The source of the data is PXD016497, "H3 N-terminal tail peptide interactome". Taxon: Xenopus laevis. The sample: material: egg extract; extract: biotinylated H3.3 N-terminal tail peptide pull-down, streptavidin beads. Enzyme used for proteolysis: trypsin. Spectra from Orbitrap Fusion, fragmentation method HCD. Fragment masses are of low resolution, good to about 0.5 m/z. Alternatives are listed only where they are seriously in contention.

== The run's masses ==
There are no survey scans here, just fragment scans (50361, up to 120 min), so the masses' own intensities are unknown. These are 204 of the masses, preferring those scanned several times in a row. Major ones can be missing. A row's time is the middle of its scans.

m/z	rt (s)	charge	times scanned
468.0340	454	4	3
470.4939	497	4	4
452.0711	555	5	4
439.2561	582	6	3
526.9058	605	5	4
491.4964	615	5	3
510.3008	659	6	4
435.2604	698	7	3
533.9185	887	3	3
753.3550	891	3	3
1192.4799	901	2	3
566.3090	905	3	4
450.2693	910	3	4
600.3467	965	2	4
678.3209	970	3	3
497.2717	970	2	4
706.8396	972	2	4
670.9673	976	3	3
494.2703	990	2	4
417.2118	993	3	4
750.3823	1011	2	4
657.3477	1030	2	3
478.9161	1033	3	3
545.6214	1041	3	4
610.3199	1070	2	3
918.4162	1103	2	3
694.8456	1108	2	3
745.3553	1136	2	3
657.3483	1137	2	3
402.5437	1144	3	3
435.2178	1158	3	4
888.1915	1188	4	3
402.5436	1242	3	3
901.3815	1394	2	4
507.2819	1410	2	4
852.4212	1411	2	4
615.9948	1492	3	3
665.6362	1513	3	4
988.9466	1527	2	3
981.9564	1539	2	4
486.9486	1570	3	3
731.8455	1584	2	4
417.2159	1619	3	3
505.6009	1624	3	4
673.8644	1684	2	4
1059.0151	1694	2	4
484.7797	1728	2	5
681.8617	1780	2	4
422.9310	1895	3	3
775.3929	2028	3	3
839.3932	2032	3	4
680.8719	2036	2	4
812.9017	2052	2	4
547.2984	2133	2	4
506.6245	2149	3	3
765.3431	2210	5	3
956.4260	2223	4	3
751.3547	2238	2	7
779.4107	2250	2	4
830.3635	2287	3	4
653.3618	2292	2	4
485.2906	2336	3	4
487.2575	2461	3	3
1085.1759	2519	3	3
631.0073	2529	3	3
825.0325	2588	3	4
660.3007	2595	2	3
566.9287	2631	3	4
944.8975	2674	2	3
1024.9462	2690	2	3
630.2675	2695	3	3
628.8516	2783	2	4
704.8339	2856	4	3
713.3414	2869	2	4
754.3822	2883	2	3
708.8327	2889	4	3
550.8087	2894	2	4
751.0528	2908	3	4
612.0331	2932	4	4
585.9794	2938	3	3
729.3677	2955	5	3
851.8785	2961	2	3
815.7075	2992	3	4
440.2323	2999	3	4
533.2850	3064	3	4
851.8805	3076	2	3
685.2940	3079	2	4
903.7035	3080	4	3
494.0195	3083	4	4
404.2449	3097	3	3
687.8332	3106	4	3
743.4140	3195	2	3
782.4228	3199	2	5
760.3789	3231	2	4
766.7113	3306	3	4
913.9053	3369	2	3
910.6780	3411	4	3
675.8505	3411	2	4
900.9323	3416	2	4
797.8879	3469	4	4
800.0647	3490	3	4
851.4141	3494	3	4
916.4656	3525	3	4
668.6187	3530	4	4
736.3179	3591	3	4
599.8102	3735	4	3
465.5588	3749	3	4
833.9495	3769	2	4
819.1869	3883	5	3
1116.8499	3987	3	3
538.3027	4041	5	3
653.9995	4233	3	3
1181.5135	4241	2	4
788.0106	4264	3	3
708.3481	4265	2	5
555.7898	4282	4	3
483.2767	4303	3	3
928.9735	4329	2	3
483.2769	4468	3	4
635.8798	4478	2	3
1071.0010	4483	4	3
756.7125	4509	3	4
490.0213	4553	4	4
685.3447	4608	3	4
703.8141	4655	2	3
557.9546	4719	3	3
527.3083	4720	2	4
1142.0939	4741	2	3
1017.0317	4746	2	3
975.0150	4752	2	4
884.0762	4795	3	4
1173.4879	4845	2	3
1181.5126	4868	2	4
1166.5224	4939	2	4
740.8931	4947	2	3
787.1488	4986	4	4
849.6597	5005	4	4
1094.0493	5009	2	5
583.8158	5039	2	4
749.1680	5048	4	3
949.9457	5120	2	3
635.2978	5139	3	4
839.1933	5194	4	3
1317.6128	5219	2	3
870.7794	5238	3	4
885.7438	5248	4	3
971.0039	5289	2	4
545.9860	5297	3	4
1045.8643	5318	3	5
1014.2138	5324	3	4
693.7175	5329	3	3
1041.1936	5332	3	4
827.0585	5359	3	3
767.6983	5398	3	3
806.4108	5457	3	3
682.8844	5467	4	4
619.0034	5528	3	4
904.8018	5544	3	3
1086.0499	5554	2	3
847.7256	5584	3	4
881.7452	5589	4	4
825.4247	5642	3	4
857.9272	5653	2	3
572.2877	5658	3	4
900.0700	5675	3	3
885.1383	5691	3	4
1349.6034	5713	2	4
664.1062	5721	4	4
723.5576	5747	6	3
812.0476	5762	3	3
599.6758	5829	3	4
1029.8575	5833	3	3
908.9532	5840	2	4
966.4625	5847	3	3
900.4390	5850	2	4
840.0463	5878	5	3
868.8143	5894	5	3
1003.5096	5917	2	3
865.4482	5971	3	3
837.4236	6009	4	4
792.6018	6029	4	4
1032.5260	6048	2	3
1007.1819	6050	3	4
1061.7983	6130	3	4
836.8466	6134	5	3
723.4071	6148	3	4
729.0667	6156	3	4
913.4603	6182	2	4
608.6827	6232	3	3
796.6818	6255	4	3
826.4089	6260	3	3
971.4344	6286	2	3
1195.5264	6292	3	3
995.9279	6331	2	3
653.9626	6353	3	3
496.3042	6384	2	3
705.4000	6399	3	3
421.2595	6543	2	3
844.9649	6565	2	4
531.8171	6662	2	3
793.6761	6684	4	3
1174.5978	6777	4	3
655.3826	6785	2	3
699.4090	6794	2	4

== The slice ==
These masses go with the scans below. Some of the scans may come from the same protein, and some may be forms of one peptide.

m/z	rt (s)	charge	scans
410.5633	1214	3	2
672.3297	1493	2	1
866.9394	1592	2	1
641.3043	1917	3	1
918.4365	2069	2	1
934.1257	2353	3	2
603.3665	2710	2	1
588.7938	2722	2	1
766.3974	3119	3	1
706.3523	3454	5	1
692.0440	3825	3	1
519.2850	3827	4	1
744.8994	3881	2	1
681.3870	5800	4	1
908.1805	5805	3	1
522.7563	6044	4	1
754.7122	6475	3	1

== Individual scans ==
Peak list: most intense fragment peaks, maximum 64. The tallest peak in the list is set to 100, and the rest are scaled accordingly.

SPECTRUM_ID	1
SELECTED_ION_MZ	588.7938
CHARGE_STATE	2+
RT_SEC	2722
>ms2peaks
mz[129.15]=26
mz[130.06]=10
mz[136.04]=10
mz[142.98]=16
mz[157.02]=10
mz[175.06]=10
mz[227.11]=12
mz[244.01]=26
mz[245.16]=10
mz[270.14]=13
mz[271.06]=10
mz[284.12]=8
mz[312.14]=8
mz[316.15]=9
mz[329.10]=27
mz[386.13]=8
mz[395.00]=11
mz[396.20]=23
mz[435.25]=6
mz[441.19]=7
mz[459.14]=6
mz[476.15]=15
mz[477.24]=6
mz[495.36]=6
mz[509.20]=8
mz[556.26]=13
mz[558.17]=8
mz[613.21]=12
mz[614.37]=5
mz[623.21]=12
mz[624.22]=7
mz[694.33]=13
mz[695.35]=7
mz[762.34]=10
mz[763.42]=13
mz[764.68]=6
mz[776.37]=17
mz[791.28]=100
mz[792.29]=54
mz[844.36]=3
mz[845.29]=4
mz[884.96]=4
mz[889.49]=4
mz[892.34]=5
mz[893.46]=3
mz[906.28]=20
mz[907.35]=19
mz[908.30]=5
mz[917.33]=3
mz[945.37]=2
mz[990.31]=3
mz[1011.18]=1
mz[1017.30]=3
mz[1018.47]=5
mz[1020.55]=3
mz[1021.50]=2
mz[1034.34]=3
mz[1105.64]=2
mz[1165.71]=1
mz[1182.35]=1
Match: AAQDPAFFPGR
Conf.: firm, 99%
From: Phenylalanine--tRNA ligase beta subunit (farsb.L, Q7T0M8)
Assignments: 142.98 b2+; 157.02 y1-H2O+; 175.06 y1+; 271.06 b3+; 329.10 y3+; 386.13 b4+; 396.20 y7++; 459.14 y4-NH3+; 476.15 y4+; 477.24 y4+ iso1; 623.21 y5+; 694.33 y6+; 695.35 y6+ iso1; 791.28 y7+; 792.29 y7+ iso1; 906.28 y8+; 917.33 a9+; 945.37 b9+; 1017.30 y9-NH3+; 1034.34 y9+

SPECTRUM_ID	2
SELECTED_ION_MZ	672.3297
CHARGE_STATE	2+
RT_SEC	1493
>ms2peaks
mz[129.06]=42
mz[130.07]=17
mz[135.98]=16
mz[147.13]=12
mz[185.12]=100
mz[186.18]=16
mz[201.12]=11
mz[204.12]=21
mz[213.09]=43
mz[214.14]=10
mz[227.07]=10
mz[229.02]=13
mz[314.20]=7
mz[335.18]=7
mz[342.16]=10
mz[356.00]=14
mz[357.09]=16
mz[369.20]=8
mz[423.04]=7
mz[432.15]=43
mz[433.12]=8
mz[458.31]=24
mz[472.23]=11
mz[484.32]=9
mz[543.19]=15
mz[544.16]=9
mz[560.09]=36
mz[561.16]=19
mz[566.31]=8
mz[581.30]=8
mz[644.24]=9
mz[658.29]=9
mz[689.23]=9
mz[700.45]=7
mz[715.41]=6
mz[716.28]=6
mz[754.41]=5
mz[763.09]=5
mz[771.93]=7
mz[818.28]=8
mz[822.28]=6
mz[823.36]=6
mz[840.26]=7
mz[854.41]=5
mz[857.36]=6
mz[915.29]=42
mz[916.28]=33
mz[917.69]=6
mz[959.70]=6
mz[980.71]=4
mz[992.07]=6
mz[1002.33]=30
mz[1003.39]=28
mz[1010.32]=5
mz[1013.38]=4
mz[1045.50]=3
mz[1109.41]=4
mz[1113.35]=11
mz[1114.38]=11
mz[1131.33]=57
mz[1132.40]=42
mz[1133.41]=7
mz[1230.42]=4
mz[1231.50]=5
Match: LVESPEEQPMKG
Conf.: firm, 99%
From: Perilipin (plin3.S, Q6DE12)
Assignments: 185.12 a2+; 204.12 y2+; 213.09 b2+; 314.20 a3+; 335.18 y3+; 342.16 b3+; 432.15 y4+; 433.12 y4+ iso1; 458.31 y8++; 543.19 y5-NH3+; 560.09 y5+; 566.31 y10++; 689.23 y6+; 818.28 y7+; 915.29 y8+; 1002.33 y9+; 1113.35 y10-H2O+; 1114.38 y10-NH3+; 1131.33 y10+; 1132.40 y10+ iso1; 1230.42 y11+

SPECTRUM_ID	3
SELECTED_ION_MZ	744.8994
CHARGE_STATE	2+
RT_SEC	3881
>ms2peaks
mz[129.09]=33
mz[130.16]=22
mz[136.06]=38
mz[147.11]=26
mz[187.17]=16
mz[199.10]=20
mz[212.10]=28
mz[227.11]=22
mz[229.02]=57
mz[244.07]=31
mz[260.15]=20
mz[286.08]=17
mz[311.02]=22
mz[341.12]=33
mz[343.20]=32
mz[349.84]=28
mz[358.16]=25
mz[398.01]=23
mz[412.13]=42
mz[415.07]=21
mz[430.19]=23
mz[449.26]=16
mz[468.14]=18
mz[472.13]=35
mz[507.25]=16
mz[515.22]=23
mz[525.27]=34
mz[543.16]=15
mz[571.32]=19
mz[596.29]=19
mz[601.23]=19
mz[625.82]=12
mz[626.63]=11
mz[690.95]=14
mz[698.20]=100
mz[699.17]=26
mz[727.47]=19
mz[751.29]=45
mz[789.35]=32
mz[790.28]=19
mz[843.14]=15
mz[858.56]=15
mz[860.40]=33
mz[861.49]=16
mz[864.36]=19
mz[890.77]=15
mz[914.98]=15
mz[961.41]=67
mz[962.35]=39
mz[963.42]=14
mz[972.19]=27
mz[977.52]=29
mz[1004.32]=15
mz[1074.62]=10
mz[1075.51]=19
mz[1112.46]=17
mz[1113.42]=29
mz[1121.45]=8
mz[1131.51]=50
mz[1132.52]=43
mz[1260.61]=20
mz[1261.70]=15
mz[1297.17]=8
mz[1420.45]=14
Match: NNEGLTASESLLLK
Conf.: firm, 99%
From: E3 ubiquitin-protein ligase MYCBP2 (mycbp2.L, A0A8J1MAJ6)
Assignments: 129.09 y1-H2O+; 147.11 y1+; 212.10 b2-NH3+; 229.02 b2+; 260.15 y2+; 341.12 b3-NH3+; 358.16 b3+; 398.01 b4-NH3+; 415.07 b4+; 468.14 y4-H2O+; 601.23 a6+; 789.35 y7+; 790.28 y7+ iso1; 860.40 y8+; 861.49 y8+ iso1; 961.41 y9+; 962.35 y9+ iso1; 1074.62 y10+; 1131.51 y11+; 1132.52 y11+ iso1; 1260.61 y12+; 1261.70 y12+ iso1

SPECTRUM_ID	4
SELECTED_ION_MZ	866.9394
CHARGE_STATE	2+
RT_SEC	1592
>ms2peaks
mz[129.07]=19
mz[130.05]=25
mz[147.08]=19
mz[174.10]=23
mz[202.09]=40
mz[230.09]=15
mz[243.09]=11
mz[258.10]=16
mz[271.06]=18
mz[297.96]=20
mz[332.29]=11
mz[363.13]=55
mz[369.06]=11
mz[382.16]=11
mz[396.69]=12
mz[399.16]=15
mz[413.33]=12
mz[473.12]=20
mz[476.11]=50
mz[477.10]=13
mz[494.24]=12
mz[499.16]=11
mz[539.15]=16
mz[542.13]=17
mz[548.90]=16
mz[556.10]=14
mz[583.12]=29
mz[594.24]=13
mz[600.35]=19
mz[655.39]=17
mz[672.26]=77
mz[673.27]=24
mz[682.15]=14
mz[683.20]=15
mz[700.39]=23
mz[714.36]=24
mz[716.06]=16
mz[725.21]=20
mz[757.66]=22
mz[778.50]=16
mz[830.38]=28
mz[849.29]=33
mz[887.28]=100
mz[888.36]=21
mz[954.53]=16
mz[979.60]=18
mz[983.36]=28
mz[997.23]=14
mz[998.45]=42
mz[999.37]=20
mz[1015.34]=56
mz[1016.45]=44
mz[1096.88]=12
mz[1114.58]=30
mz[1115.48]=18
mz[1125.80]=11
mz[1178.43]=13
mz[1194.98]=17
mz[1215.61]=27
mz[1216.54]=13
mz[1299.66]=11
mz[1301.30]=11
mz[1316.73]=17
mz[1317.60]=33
Match: NSSQTTVQGGTPVISEK
Conf.: firm, 99%
From: Serine/threonine-protein phosphatase 6 regulatory subunit 1 isoform X1 (ppp6r1.S, A0A8J0T7G9)
Assignments: 129.07 y1-H2O+; 130.05 y1-NH3+; 147.08 y1+; 174.10 a2+; 202.09 b2+; 258.10 y2-H2O+; 271.06 b3-H2O+; 363.13 y3+; 399.16 b4-H2O+; 476.11 y4+; 477.10 y4+ iso1; 655.39 y6-NH3+; 672.26 y6+; 673.27 y6+ iso1; 700.39 b7-H2O+; 830.38 y8+; 887.28 y9+; 888.36 y9+ iso1; 998.45 y10-NH3+; 999.37 y10-NH3+ iso1; 1015.34 y10+; 1016.45 y10+ iso1; 1114.58 y11+; 1115.48 y11+ iso1; 1215.61 y12+; 1216.54 y12+ iso1; 1299.66 y13-NH3+; 1316.73 y13+

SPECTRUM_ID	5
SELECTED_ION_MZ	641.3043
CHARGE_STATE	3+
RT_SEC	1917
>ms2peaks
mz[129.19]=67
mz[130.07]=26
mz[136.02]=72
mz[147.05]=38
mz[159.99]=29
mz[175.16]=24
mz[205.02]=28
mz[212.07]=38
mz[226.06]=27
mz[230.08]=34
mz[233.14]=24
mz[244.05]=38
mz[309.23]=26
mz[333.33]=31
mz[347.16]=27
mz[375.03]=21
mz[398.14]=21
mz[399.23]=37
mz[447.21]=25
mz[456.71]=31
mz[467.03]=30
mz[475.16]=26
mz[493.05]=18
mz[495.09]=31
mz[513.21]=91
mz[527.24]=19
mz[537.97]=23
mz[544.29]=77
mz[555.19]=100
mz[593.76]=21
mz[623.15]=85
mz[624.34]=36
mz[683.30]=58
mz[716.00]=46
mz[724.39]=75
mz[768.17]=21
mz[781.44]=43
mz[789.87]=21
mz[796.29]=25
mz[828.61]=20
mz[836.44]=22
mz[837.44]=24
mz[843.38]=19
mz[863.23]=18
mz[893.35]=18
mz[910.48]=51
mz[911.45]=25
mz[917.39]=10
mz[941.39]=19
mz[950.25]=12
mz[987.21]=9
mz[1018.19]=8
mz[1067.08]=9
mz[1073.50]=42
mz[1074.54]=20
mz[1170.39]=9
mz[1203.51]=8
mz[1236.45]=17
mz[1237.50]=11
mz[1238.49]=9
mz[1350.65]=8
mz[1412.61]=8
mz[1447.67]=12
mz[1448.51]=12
Match: MTQNPNYYNLQGVSHR
Conf.: firm, 99%
From: U5 small nuclear ribonucleoprotein 200 kDa helicase (snrnp200.S, A0A1L8GS40)
Assignments: 136.02 imm(Y); 175.16 y1+; 205.02 a2+; 233.14 b2+; 399.23 y3+; 475.16 b4+; 555.19 y5+; 683.30 y6+; 724.39 y12++; 781.44 y13++; 796.29 y7+; 836.44 y14-H2O++; 910.48 y8+; 911.45 y8+ iso1; 1073.50 y9+; 1074.54 y9+ iso1; 1236.45 y10+; 1237.50 y10+ iso1; 1350.65 y11+; 1447.67 y12+; 1448.51 y12+ iso1

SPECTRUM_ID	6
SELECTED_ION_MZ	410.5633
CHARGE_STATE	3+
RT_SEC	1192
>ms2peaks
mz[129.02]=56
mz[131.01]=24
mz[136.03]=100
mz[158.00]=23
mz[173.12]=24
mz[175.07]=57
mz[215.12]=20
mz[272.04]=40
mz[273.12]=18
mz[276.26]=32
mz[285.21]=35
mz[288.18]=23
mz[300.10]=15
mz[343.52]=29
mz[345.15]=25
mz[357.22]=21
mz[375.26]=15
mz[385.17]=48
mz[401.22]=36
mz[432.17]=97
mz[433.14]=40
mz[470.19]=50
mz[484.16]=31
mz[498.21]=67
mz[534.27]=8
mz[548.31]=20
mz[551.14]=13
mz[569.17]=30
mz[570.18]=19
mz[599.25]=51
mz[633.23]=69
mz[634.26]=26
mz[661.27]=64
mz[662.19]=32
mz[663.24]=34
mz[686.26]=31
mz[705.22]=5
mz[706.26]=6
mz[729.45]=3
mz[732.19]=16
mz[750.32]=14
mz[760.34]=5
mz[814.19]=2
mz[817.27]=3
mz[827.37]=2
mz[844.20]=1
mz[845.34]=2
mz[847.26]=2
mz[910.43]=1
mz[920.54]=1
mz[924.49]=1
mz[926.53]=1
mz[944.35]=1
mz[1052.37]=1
Match: RDLLYHSLGR
Conf.: firm, 99%
From: Phenylalanine--tRNA ligase beta subunit (farsb.L, Q7T0M8)
Assignments: 129.02 a1+; 136.03 imm(Y); 158.00 y1-NH3+; 173.12 y3++; 175.07 y1+; 215.12 y2-NH3+; 272.04 b2+; 285.21 y5++; 345.15 y3+; 357.22 a3+; 385.17 b3+; 432.17 y4+; 498.21 b4+; 569.17 y5+; 661.27 b5+; 662.19 b5+ iso1; 732.19 y6+; 827.37 y7-H2O+; 845.34 y7+

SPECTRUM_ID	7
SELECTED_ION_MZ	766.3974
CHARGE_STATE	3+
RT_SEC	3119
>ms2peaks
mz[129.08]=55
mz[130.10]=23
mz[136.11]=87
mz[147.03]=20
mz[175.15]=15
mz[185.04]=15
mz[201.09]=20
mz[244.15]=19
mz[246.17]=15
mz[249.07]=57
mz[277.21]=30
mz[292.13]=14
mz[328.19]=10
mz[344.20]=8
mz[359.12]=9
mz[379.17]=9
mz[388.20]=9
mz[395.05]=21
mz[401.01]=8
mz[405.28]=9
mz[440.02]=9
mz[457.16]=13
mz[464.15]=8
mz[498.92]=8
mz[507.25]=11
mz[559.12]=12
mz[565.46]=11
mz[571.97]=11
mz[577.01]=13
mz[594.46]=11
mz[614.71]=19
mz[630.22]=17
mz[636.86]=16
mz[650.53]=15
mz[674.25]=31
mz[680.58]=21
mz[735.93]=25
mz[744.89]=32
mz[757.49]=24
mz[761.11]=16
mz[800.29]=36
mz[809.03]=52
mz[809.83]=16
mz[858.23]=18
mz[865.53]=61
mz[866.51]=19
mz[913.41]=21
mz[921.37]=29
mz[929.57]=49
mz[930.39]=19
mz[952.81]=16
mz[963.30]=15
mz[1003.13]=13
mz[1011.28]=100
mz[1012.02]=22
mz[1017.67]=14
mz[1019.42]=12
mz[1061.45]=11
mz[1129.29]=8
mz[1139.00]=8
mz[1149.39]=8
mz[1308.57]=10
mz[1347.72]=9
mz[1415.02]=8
Match: YLYQLQETEKEDLIREAR
Conf.: firm, 99%
From: U5 small nuclear ribonucleoprotein 200 kDa helicase (snrnp200.S, A0A1L8GS40)
Assignments: 136.11 imm(Y); 175.15 y1+; 246.17 y2+; 249.07 a2+; 277.21 b2+; 565.46 y9++; 630.22 y10++; 680.58 y11++; 744.89 y12++; 757.49 y6+; 809.03 y13++; 865.53 y14++; 929.57 y15++; 1011.28 y16++; 1017.67 b16-H2O++

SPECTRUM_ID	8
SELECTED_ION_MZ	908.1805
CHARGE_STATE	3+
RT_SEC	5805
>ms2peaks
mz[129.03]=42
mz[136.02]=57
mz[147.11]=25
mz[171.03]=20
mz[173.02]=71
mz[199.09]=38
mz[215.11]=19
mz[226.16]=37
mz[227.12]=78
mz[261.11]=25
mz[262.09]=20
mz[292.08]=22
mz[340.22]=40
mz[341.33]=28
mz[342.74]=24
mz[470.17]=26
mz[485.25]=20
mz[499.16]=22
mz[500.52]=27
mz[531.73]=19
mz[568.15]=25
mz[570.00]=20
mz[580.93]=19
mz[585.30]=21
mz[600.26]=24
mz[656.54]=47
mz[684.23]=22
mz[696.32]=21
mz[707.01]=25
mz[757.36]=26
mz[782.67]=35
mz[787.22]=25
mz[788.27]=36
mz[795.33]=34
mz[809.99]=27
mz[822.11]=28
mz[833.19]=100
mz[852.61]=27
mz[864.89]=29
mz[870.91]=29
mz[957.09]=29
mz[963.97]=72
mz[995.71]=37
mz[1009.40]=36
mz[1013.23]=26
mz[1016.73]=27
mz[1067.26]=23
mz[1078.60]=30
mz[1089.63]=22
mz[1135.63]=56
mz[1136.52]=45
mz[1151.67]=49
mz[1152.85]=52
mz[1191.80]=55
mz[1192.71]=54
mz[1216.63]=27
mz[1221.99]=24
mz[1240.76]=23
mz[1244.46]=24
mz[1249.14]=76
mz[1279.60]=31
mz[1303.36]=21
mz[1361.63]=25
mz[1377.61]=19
Match: LIILDEVHLLHDDRGPVLESLVAR
Conf.: firm, 99%
From: U5 small nuclear ribonucleoprotein 200 kDa helicase (snrnp200.S, A0A1L8GS40)
Assignments: 173.02 y3++; 199.09 a2+; 227.12 b2+; 340.22 b3+; 656.54 y12++; 782.67 y14++; 795.33 y21+++; 833.19 y22+++ or b14-H2O++; 870.91 b15++ or y23+++; 963.97 y17++; 1089.63 b19++; 1135.63 y20++; 1249.14 y22++

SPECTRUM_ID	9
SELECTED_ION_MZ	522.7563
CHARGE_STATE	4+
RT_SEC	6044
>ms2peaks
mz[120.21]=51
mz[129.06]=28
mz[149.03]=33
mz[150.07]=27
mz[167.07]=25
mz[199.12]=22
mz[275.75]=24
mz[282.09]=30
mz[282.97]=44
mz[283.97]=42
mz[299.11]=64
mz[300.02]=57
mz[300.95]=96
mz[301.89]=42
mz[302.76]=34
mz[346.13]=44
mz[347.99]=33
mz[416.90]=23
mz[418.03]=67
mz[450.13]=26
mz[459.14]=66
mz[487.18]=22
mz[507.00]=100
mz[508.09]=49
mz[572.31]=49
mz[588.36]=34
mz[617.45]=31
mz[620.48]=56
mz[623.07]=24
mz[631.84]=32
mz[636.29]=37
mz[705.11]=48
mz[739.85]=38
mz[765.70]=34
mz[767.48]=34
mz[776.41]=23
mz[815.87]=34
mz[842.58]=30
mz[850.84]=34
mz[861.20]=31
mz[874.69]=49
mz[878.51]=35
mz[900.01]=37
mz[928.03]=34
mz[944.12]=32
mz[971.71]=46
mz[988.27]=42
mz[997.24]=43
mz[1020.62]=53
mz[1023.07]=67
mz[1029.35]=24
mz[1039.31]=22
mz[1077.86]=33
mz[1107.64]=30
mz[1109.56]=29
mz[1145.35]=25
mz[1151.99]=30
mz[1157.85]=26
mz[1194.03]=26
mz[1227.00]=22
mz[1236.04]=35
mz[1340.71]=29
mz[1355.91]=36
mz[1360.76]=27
Match: no peptide assigned

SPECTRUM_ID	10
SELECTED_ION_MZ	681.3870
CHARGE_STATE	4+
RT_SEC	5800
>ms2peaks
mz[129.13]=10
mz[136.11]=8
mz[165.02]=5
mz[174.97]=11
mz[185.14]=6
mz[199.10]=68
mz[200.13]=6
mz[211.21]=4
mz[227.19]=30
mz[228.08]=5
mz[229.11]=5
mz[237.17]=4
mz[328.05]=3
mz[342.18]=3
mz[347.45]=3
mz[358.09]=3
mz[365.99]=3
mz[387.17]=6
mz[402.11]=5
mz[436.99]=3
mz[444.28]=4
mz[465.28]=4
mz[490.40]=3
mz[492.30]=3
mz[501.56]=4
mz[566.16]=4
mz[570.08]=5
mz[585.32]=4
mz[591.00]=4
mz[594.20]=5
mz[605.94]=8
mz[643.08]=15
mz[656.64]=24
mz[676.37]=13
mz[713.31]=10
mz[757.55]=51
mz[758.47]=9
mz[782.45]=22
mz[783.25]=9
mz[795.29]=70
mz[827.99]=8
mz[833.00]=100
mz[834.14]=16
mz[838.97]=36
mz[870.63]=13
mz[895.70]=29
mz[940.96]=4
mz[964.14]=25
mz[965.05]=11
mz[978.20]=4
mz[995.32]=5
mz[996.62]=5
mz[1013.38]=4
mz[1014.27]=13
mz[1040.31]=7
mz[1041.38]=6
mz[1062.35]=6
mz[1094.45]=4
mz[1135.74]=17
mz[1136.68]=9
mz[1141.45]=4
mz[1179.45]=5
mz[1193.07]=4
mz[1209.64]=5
The same neutral mass as scan 8, in a different charge state and at about the same time. Recurring here: scan 8's b2+, y12++, y14++, y17++, y20++ and y21+++.
Match: LIILDEVHLLHDDRGPVLESLVAR
Conf.: firm, 99%
From: U5 small nuclear ribonucleoprotein 200 kDa helicase (snrnp200.S, A0A1L8GS40)
Assignments: 174.97 y1+; 199.10 a2+; 227.19 b2+; 492.30 y9++; 643.08 y17+++; 656.64 y12++; 676.37 y18+++; 757.55 y20+++; 782.45 y14++; 795.29 y21+++; 833.00 y22+++ or b14-H2O++; 838.97 y15++; 870.63 b15++ or y23+++; 895.70 y16++; 964.14 y17++; 1135.74 y20++

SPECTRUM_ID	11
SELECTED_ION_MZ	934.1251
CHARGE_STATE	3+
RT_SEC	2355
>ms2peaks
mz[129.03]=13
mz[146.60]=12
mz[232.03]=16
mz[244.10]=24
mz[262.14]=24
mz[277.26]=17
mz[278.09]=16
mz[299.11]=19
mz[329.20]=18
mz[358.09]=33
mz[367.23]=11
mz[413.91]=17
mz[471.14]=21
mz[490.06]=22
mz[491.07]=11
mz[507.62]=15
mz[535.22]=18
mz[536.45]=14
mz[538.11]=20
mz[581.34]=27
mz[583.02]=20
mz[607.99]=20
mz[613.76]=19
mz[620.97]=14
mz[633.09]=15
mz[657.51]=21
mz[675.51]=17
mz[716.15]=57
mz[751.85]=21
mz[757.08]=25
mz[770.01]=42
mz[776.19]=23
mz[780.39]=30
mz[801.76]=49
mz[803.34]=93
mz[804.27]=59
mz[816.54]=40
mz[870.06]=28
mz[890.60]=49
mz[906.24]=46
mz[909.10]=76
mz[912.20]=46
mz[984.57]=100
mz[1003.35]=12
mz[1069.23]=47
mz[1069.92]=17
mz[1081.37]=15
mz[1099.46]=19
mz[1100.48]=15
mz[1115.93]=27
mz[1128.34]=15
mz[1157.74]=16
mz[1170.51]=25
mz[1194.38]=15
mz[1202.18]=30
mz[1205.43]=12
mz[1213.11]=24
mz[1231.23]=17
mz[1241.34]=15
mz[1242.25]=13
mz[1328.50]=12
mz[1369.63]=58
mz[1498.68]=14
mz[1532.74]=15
Match: LANVHQATSENHEQAADPAIQALESR
Conf.: firm, 99%
From: Aminoacyl tRNA synthase complex-interacting multifunctional protein 2 (aimp2.L, Q7ZYD7)
Assignments: 244.10 y2-H2O+; 262.14 y2+; 299.11 b3+; 535.22 b5+; 716.15 b13++; 780.39 b14++; 801.76 y22+++; 816.54 y7+; 909.10 b17++; 984.57 y9+; 1069.23 y20++; 1099.46 y10+; 1100.48 y10+ iso1; 1170.51 y11+; 1202.18 y22++; 1205.43 b23++; 1369.63 y13+; 1498.68 y14+

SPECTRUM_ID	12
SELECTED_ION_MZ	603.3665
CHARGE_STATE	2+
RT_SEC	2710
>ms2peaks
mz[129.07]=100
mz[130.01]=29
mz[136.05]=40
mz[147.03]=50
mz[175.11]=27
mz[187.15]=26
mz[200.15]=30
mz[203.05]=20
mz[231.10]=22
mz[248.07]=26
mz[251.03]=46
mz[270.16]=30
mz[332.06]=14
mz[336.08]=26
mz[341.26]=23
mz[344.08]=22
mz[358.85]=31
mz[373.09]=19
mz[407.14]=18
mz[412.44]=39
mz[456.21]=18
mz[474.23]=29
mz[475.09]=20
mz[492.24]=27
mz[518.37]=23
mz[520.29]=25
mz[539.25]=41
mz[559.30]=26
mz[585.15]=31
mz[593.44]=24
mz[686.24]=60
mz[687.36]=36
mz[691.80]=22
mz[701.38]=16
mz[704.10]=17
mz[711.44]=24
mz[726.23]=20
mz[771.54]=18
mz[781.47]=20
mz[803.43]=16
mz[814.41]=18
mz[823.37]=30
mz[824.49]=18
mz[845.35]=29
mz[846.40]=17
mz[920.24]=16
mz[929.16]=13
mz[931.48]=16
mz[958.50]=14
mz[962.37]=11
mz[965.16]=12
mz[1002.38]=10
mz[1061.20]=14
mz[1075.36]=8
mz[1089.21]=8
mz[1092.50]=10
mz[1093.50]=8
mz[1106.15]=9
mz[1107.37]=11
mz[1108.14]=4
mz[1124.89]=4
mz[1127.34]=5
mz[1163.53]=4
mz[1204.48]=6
Match: LGVLHPDIITK
Conf.: firm, 99%
From: Phenylalanine--tRNA ligase beta subunit (farsb.L, Q7T0M8)
Assignments: 129.07 y1-H2O+; 147.03 y1+; 231.10 y2-NH3+; 248.07 y2+; 270.16 b3+; 344.08 y3-NH3+ or y6++; 412.44 y7++; 456.21 y4-H2O+; 474.23 y4+; 492.24 a5+; 518.37 y9++; 520.29 b5+; 686.24 y6+; 823.37 y7+; 824.49 y7+ iso1; 845.35 b8+; 846.40 b8+ iso1; 958.50 b9+; 1092.50 y10+; 1093.50 y10+ iso1

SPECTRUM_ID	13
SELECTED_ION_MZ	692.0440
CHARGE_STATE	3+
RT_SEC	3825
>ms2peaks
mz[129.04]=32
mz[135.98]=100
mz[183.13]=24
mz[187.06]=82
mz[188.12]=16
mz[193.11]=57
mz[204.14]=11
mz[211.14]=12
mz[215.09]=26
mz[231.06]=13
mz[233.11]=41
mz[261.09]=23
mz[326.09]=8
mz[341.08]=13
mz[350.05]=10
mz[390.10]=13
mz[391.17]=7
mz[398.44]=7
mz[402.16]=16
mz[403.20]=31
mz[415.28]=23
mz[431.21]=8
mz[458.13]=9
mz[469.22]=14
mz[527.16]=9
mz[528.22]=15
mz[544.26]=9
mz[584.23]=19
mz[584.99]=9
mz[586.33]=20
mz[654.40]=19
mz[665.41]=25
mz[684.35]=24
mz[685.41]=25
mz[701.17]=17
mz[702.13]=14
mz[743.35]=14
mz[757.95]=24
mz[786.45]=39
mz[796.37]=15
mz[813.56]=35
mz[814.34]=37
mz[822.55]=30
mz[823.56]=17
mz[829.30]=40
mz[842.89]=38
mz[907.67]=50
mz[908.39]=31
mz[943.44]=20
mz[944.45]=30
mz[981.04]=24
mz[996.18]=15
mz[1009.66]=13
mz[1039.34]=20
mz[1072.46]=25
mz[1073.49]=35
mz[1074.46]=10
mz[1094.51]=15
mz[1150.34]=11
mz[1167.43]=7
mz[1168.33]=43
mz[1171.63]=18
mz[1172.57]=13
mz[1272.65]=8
Match: LFEISDVVVKDPSKDVGAR
Conf.: firm, 99%
From: Phenylalanine--tRNA ligase beta subunit (farsb.L, Q7T0M8)
Assignments: 233.11 a2+; 261.09 b2+; 390.10 b3+; 402.16 y4+; 415.28 y8++; 586.33 y11++; 654.40 y18+++; 685.41 y13++; 743.35 y14++; 786.45 y15++; 829.30 y8+; 842.89 y16++; 907.67 y17++; 944.45 y9+; 981.04 y18++; 1072.46 y10+; 1171.63 y11+; 1172.57 y11+ iso1

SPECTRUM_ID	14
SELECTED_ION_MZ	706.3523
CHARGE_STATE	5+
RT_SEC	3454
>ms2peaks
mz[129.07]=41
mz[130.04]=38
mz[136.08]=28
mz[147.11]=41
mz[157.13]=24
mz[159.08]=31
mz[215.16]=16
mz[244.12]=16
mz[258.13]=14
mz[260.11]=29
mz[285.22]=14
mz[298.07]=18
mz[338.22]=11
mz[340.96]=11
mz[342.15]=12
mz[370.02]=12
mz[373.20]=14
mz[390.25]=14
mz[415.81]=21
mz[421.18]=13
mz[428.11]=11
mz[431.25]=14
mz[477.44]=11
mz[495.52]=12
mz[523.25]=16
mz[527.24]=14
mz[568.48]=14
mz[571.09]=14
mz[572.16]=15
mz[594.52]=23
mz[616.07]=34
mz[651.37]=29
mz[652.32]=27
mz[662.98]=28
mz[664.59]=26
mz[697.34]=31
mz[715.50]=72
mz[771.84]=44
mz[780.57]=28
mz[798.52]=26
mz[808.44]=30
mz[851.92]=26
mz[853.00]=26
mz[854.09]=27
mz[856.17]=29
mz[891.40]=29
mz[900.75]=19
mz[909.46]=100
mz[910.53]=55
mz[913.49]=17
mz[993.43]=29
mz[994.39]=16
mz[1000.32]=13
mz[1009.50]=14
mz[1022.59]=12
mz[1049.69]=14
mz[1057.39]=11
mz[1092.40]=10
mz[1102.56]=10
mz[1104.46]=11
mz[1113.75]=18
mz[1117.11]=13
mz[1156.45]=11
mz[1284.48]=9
Match: LAN[+0.9840]VHQATSENHEQAADPAIQALESRQEDILK
Conf.: speculative, 30%
Other possibilities: LANVHQ[+0.9840]ATSENHEQAADPAIQALESRQEDILK (speculative, 25%); LANVHQATSEN[+0.9840]HEQAADPAIQALESRQEDILK (speculative, 20%); LANVHQATSENHEQ[+0.9840]AADPAIQALESRQEDILK (speculative, 5%)
Same sequence; the site is what is uncertain.
From: Aminoacyl tRNA synthase complex-interacting multifunctional protein 2 (aimp2.L, Q7ZYD7)
Assignments, assuming the first: 129.07 y1-H2O+; 147.11 y1+; 157.13 a2+; 260.11 y2+; 373.20 y3+; 568.48 b16+++; 616.07 y10++; 662.98 b19+++; 715.50 y12++; 771.84 y13++ or b14-H2O++; 808.44 a8+; 851.92 b16++; 856.17 y15++; 909.46 b17++; 913.49 y16++; 993.43 b19++

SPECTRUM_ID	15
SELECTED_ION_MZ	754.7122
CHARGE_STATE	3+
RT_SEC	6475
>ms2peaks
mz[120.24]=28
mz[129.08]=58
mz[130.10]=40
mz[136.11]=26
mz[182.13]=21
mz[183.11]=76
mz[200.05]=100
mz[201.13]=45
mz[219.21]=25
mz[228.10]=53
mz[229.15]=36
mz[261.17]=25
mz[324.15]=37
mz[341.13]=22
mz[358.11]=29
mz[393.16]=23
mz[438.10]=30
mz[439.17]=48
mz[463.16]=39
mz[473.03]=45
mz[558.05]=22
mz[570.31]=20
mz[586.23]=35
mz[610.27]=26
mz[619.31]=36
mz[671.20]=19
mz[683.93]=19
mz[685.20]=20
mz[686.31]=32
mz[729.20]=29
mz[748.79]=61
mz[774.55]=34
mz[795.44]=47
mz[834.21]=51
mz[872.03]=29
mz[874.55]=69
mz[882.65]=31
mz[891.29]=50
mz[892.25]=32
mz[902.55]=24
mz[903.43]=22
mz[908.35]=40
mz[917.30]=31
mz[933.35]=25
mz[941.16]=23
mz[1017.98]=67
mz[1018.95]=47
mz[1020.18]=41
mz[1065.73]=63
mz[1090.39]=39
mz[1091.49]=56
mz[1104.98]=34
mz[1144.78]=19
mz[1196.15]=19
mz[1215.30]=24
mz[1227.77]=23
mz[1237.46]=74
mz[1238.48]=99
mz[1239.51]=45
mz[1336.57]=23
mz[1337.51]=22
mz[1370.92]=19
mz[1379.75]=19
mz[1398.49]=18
Match: QVLDLEDLVFAQGSHFMANK
Conf.: firm, 99%
From: U5 small nuclear ribonucleoprotein 200 kDa helicase (snrnp200.S, A0A1L8GS40)
Assignments: 129.08 y1-H2O+; 200.05 a2+; 228.10 b2+; 261.17 y2+; 341.13 b3+; 438.10 b4-H2O+; 463.16 y4+; 610.27 y5+; 619.31 y11++; 686.31 b12++; 729.20 y6-H2O+; 748.79 prec-H2O+++; 834.21 y7+; 891.29 y8+; 892.25 y8+ iso1; 908.35 b8-H2O+; 1017.98 y18++; 1090.39 y10+; 1237.46 y11+; 1336.57 y12+; 1337.51 y12+ iso1

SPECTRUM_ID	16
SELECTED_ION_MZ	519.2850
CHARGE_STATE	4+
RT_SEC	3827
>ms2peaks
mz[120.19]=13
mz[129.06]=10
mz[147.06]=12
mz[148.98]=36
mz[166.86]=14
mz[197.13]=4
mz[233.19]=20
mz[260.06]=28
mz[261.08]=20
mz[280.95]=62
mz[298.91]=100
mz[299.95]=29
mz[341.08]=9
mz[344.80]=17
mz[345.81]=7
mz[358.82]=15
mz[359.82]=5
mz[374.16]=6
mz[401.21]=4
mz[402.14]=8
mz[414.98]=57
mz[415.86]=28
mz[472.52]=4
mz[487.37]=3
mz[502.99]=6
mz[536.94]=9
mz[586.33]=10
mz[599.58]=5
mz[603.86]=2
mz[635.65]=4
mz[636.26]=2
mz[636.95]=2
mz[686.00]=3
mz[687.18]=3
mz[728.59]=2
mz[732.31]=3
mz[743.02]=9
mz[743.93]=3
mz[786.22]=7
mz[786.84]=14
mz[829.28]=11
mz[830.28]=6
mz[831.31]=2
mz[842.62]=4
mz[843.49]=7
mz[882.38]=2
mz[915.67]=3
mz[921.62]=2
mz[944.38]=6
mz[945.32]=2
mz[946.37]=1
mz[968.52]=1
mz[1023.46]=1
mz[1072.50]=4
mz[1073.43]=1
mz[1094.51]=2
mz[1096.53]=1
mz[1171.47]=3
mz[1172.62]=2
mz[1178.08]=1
Same neutral mass as scan 13, in a different charge state and at about the same time. Shared peaks include that scan's y8+, y8++, y9+, y10+, y11+, y11++, y14++ and y15++.
Match: LFEISDVVVKDPSKDVGAR
Conf.: firm, 99%
From: Phenylalanine--tRNA ligase beta subunit (farsb.L, Q7T0M8)
Assignments: 120.19 imm(F); 233.19 a2+; 402.14 y4+; 414.98 y8++; 536.94 y10++; 586.33 y11++; 635.65 y12++; 732.31 y7+; 743.02 y14++; 786.84 y15++; 829.28 y8+; 830.28 y8+ iso1; 944.38 y9+; 945.32 y9+ iso1; 1072.50 y10+; 1073.43 y10+ iso1; 1171.47 y11+; 1172.62 y11+ iso1

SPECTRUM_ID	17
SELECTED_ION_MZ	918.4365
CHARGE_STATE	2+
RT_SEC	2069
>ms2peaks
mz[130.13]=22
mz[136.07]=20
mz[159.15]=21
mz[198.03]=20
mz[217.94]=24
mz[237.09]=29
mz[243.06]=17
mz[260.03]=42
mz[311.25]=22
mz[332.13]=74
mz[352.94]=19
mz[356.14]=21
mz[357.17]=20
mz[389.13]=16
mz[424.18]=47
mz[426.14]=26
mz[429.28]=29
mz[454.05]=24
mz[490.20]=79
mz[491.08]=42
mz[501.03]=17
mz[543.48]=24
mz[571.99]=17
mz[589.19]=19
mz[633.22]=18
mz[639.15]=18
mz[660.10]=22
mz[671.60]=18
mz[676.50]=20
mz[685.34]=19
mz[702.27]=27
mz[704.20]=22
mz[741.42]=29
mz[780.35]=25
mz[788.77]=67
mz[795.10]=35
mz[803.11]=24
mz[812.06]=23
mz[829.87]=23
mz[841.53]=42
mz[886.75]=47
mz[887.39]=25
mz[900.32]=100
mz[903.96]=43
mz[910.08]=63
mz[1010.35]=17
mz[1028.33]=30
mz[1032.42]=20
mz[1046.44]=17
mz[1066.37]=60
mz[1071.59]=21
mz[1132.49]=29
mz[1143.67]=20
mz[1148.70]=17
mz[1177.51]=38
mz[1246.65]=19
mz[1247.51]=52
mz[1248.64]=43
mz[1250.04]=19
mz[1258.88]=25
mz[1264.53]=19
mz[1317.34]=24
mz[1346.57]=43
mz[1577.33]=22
Match: SATDDVDSQNTLVSAGQK
Conf.: firm, 99%
From: Nuclear receptor-binding factor 2 isoform X1 (nrbf2.S, A0A8J0TDL7)
Assignments: 159.15 b2+; 243.06 b3-NH3+; 260.03 b3+; 332.13 y3+; 490.20 y5+; 589.19 b6+ or y6+; 685.34 y7-NH3+; 702.27 y7+; 704.20 b7+; 788.77 y15++; 1132.49 y11+; 1247.51 y12+; 1248.64 y12+ iso1; 1346.57 y13+

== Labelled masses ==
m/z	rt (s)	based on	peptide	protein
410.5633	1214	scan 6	RDLLYHSLGR	farsb.L
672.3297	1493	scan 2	LVESPEEQPMKG	plin3.S
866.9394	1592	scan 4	NSSQTTVQGGTPVISEK	ppp6r1.S
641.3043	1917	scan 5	MTQNPNYYNLQGVSHR	snrnp200.S
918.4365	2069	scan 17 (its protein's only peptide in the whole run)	SATDDVDSQNTLVSAGQK	nrbf2.S (rests on one peptide)
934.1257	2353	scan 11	LANVHQATSENHEQAADPAIQALESR	aimp2.L
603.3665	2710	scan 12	LGVLHPDIITK	farsb.L
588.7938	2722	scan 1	AAQDPAFFPGR	farsb.L
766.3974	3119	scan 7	YLYQLQETEKEDLIREAR	snrnp200.S
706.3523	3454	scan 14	LAN[+0.9840]VHQATSENHEQAADPAIQALESRQEDILK (site uncertain)	aimp2.L
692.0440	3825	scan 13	LFEISDVVVKDPSKDVGAR	farsb.L
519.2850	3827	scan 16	LFEISDVVVKDPSKDVGAR	farsb.L
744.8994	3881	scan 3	NNEGLTASESLLLK	mycbp2.L
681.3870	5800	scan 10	LIILDEVHLLHDDRGPVLESLVAR	snrnp200.S
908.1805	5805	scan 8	LIILDEVHLLHDDRGPVLESLVAR	snrnp200.S
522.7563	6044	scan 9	not assigned	-
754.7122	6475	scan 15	QVLDLEDLVFAQGSHFMANK	snrnp200.S

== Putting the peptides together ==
- Scans 1, 6, 12, 13 and 16: 4 peptides of Phenylalanine--tRNA ligase beta subunit (farsb.L, Q7T0M8). These scans cover residues 8-17, 475-493, 536-546 and 560-570 of its 588 residues.
- Scans 5, 7, 8, 10 and 15: 4 peptides of U5 small nuclear ribonucleoprotein 200 kDa helicase (snrnp200.S, A0A1L8GS40). These scans cover residues 359-376, 406-425, 610-633 and 1763-1778 of its 2135 residues.
- Scans 11 and 14: 2 peptides of Aminoacyl tRNA synthase complex-interacting multifunctional protein 2 (aimp2.L, Q7ZYD7). These scans cover residues 25-56 of its 311 residues.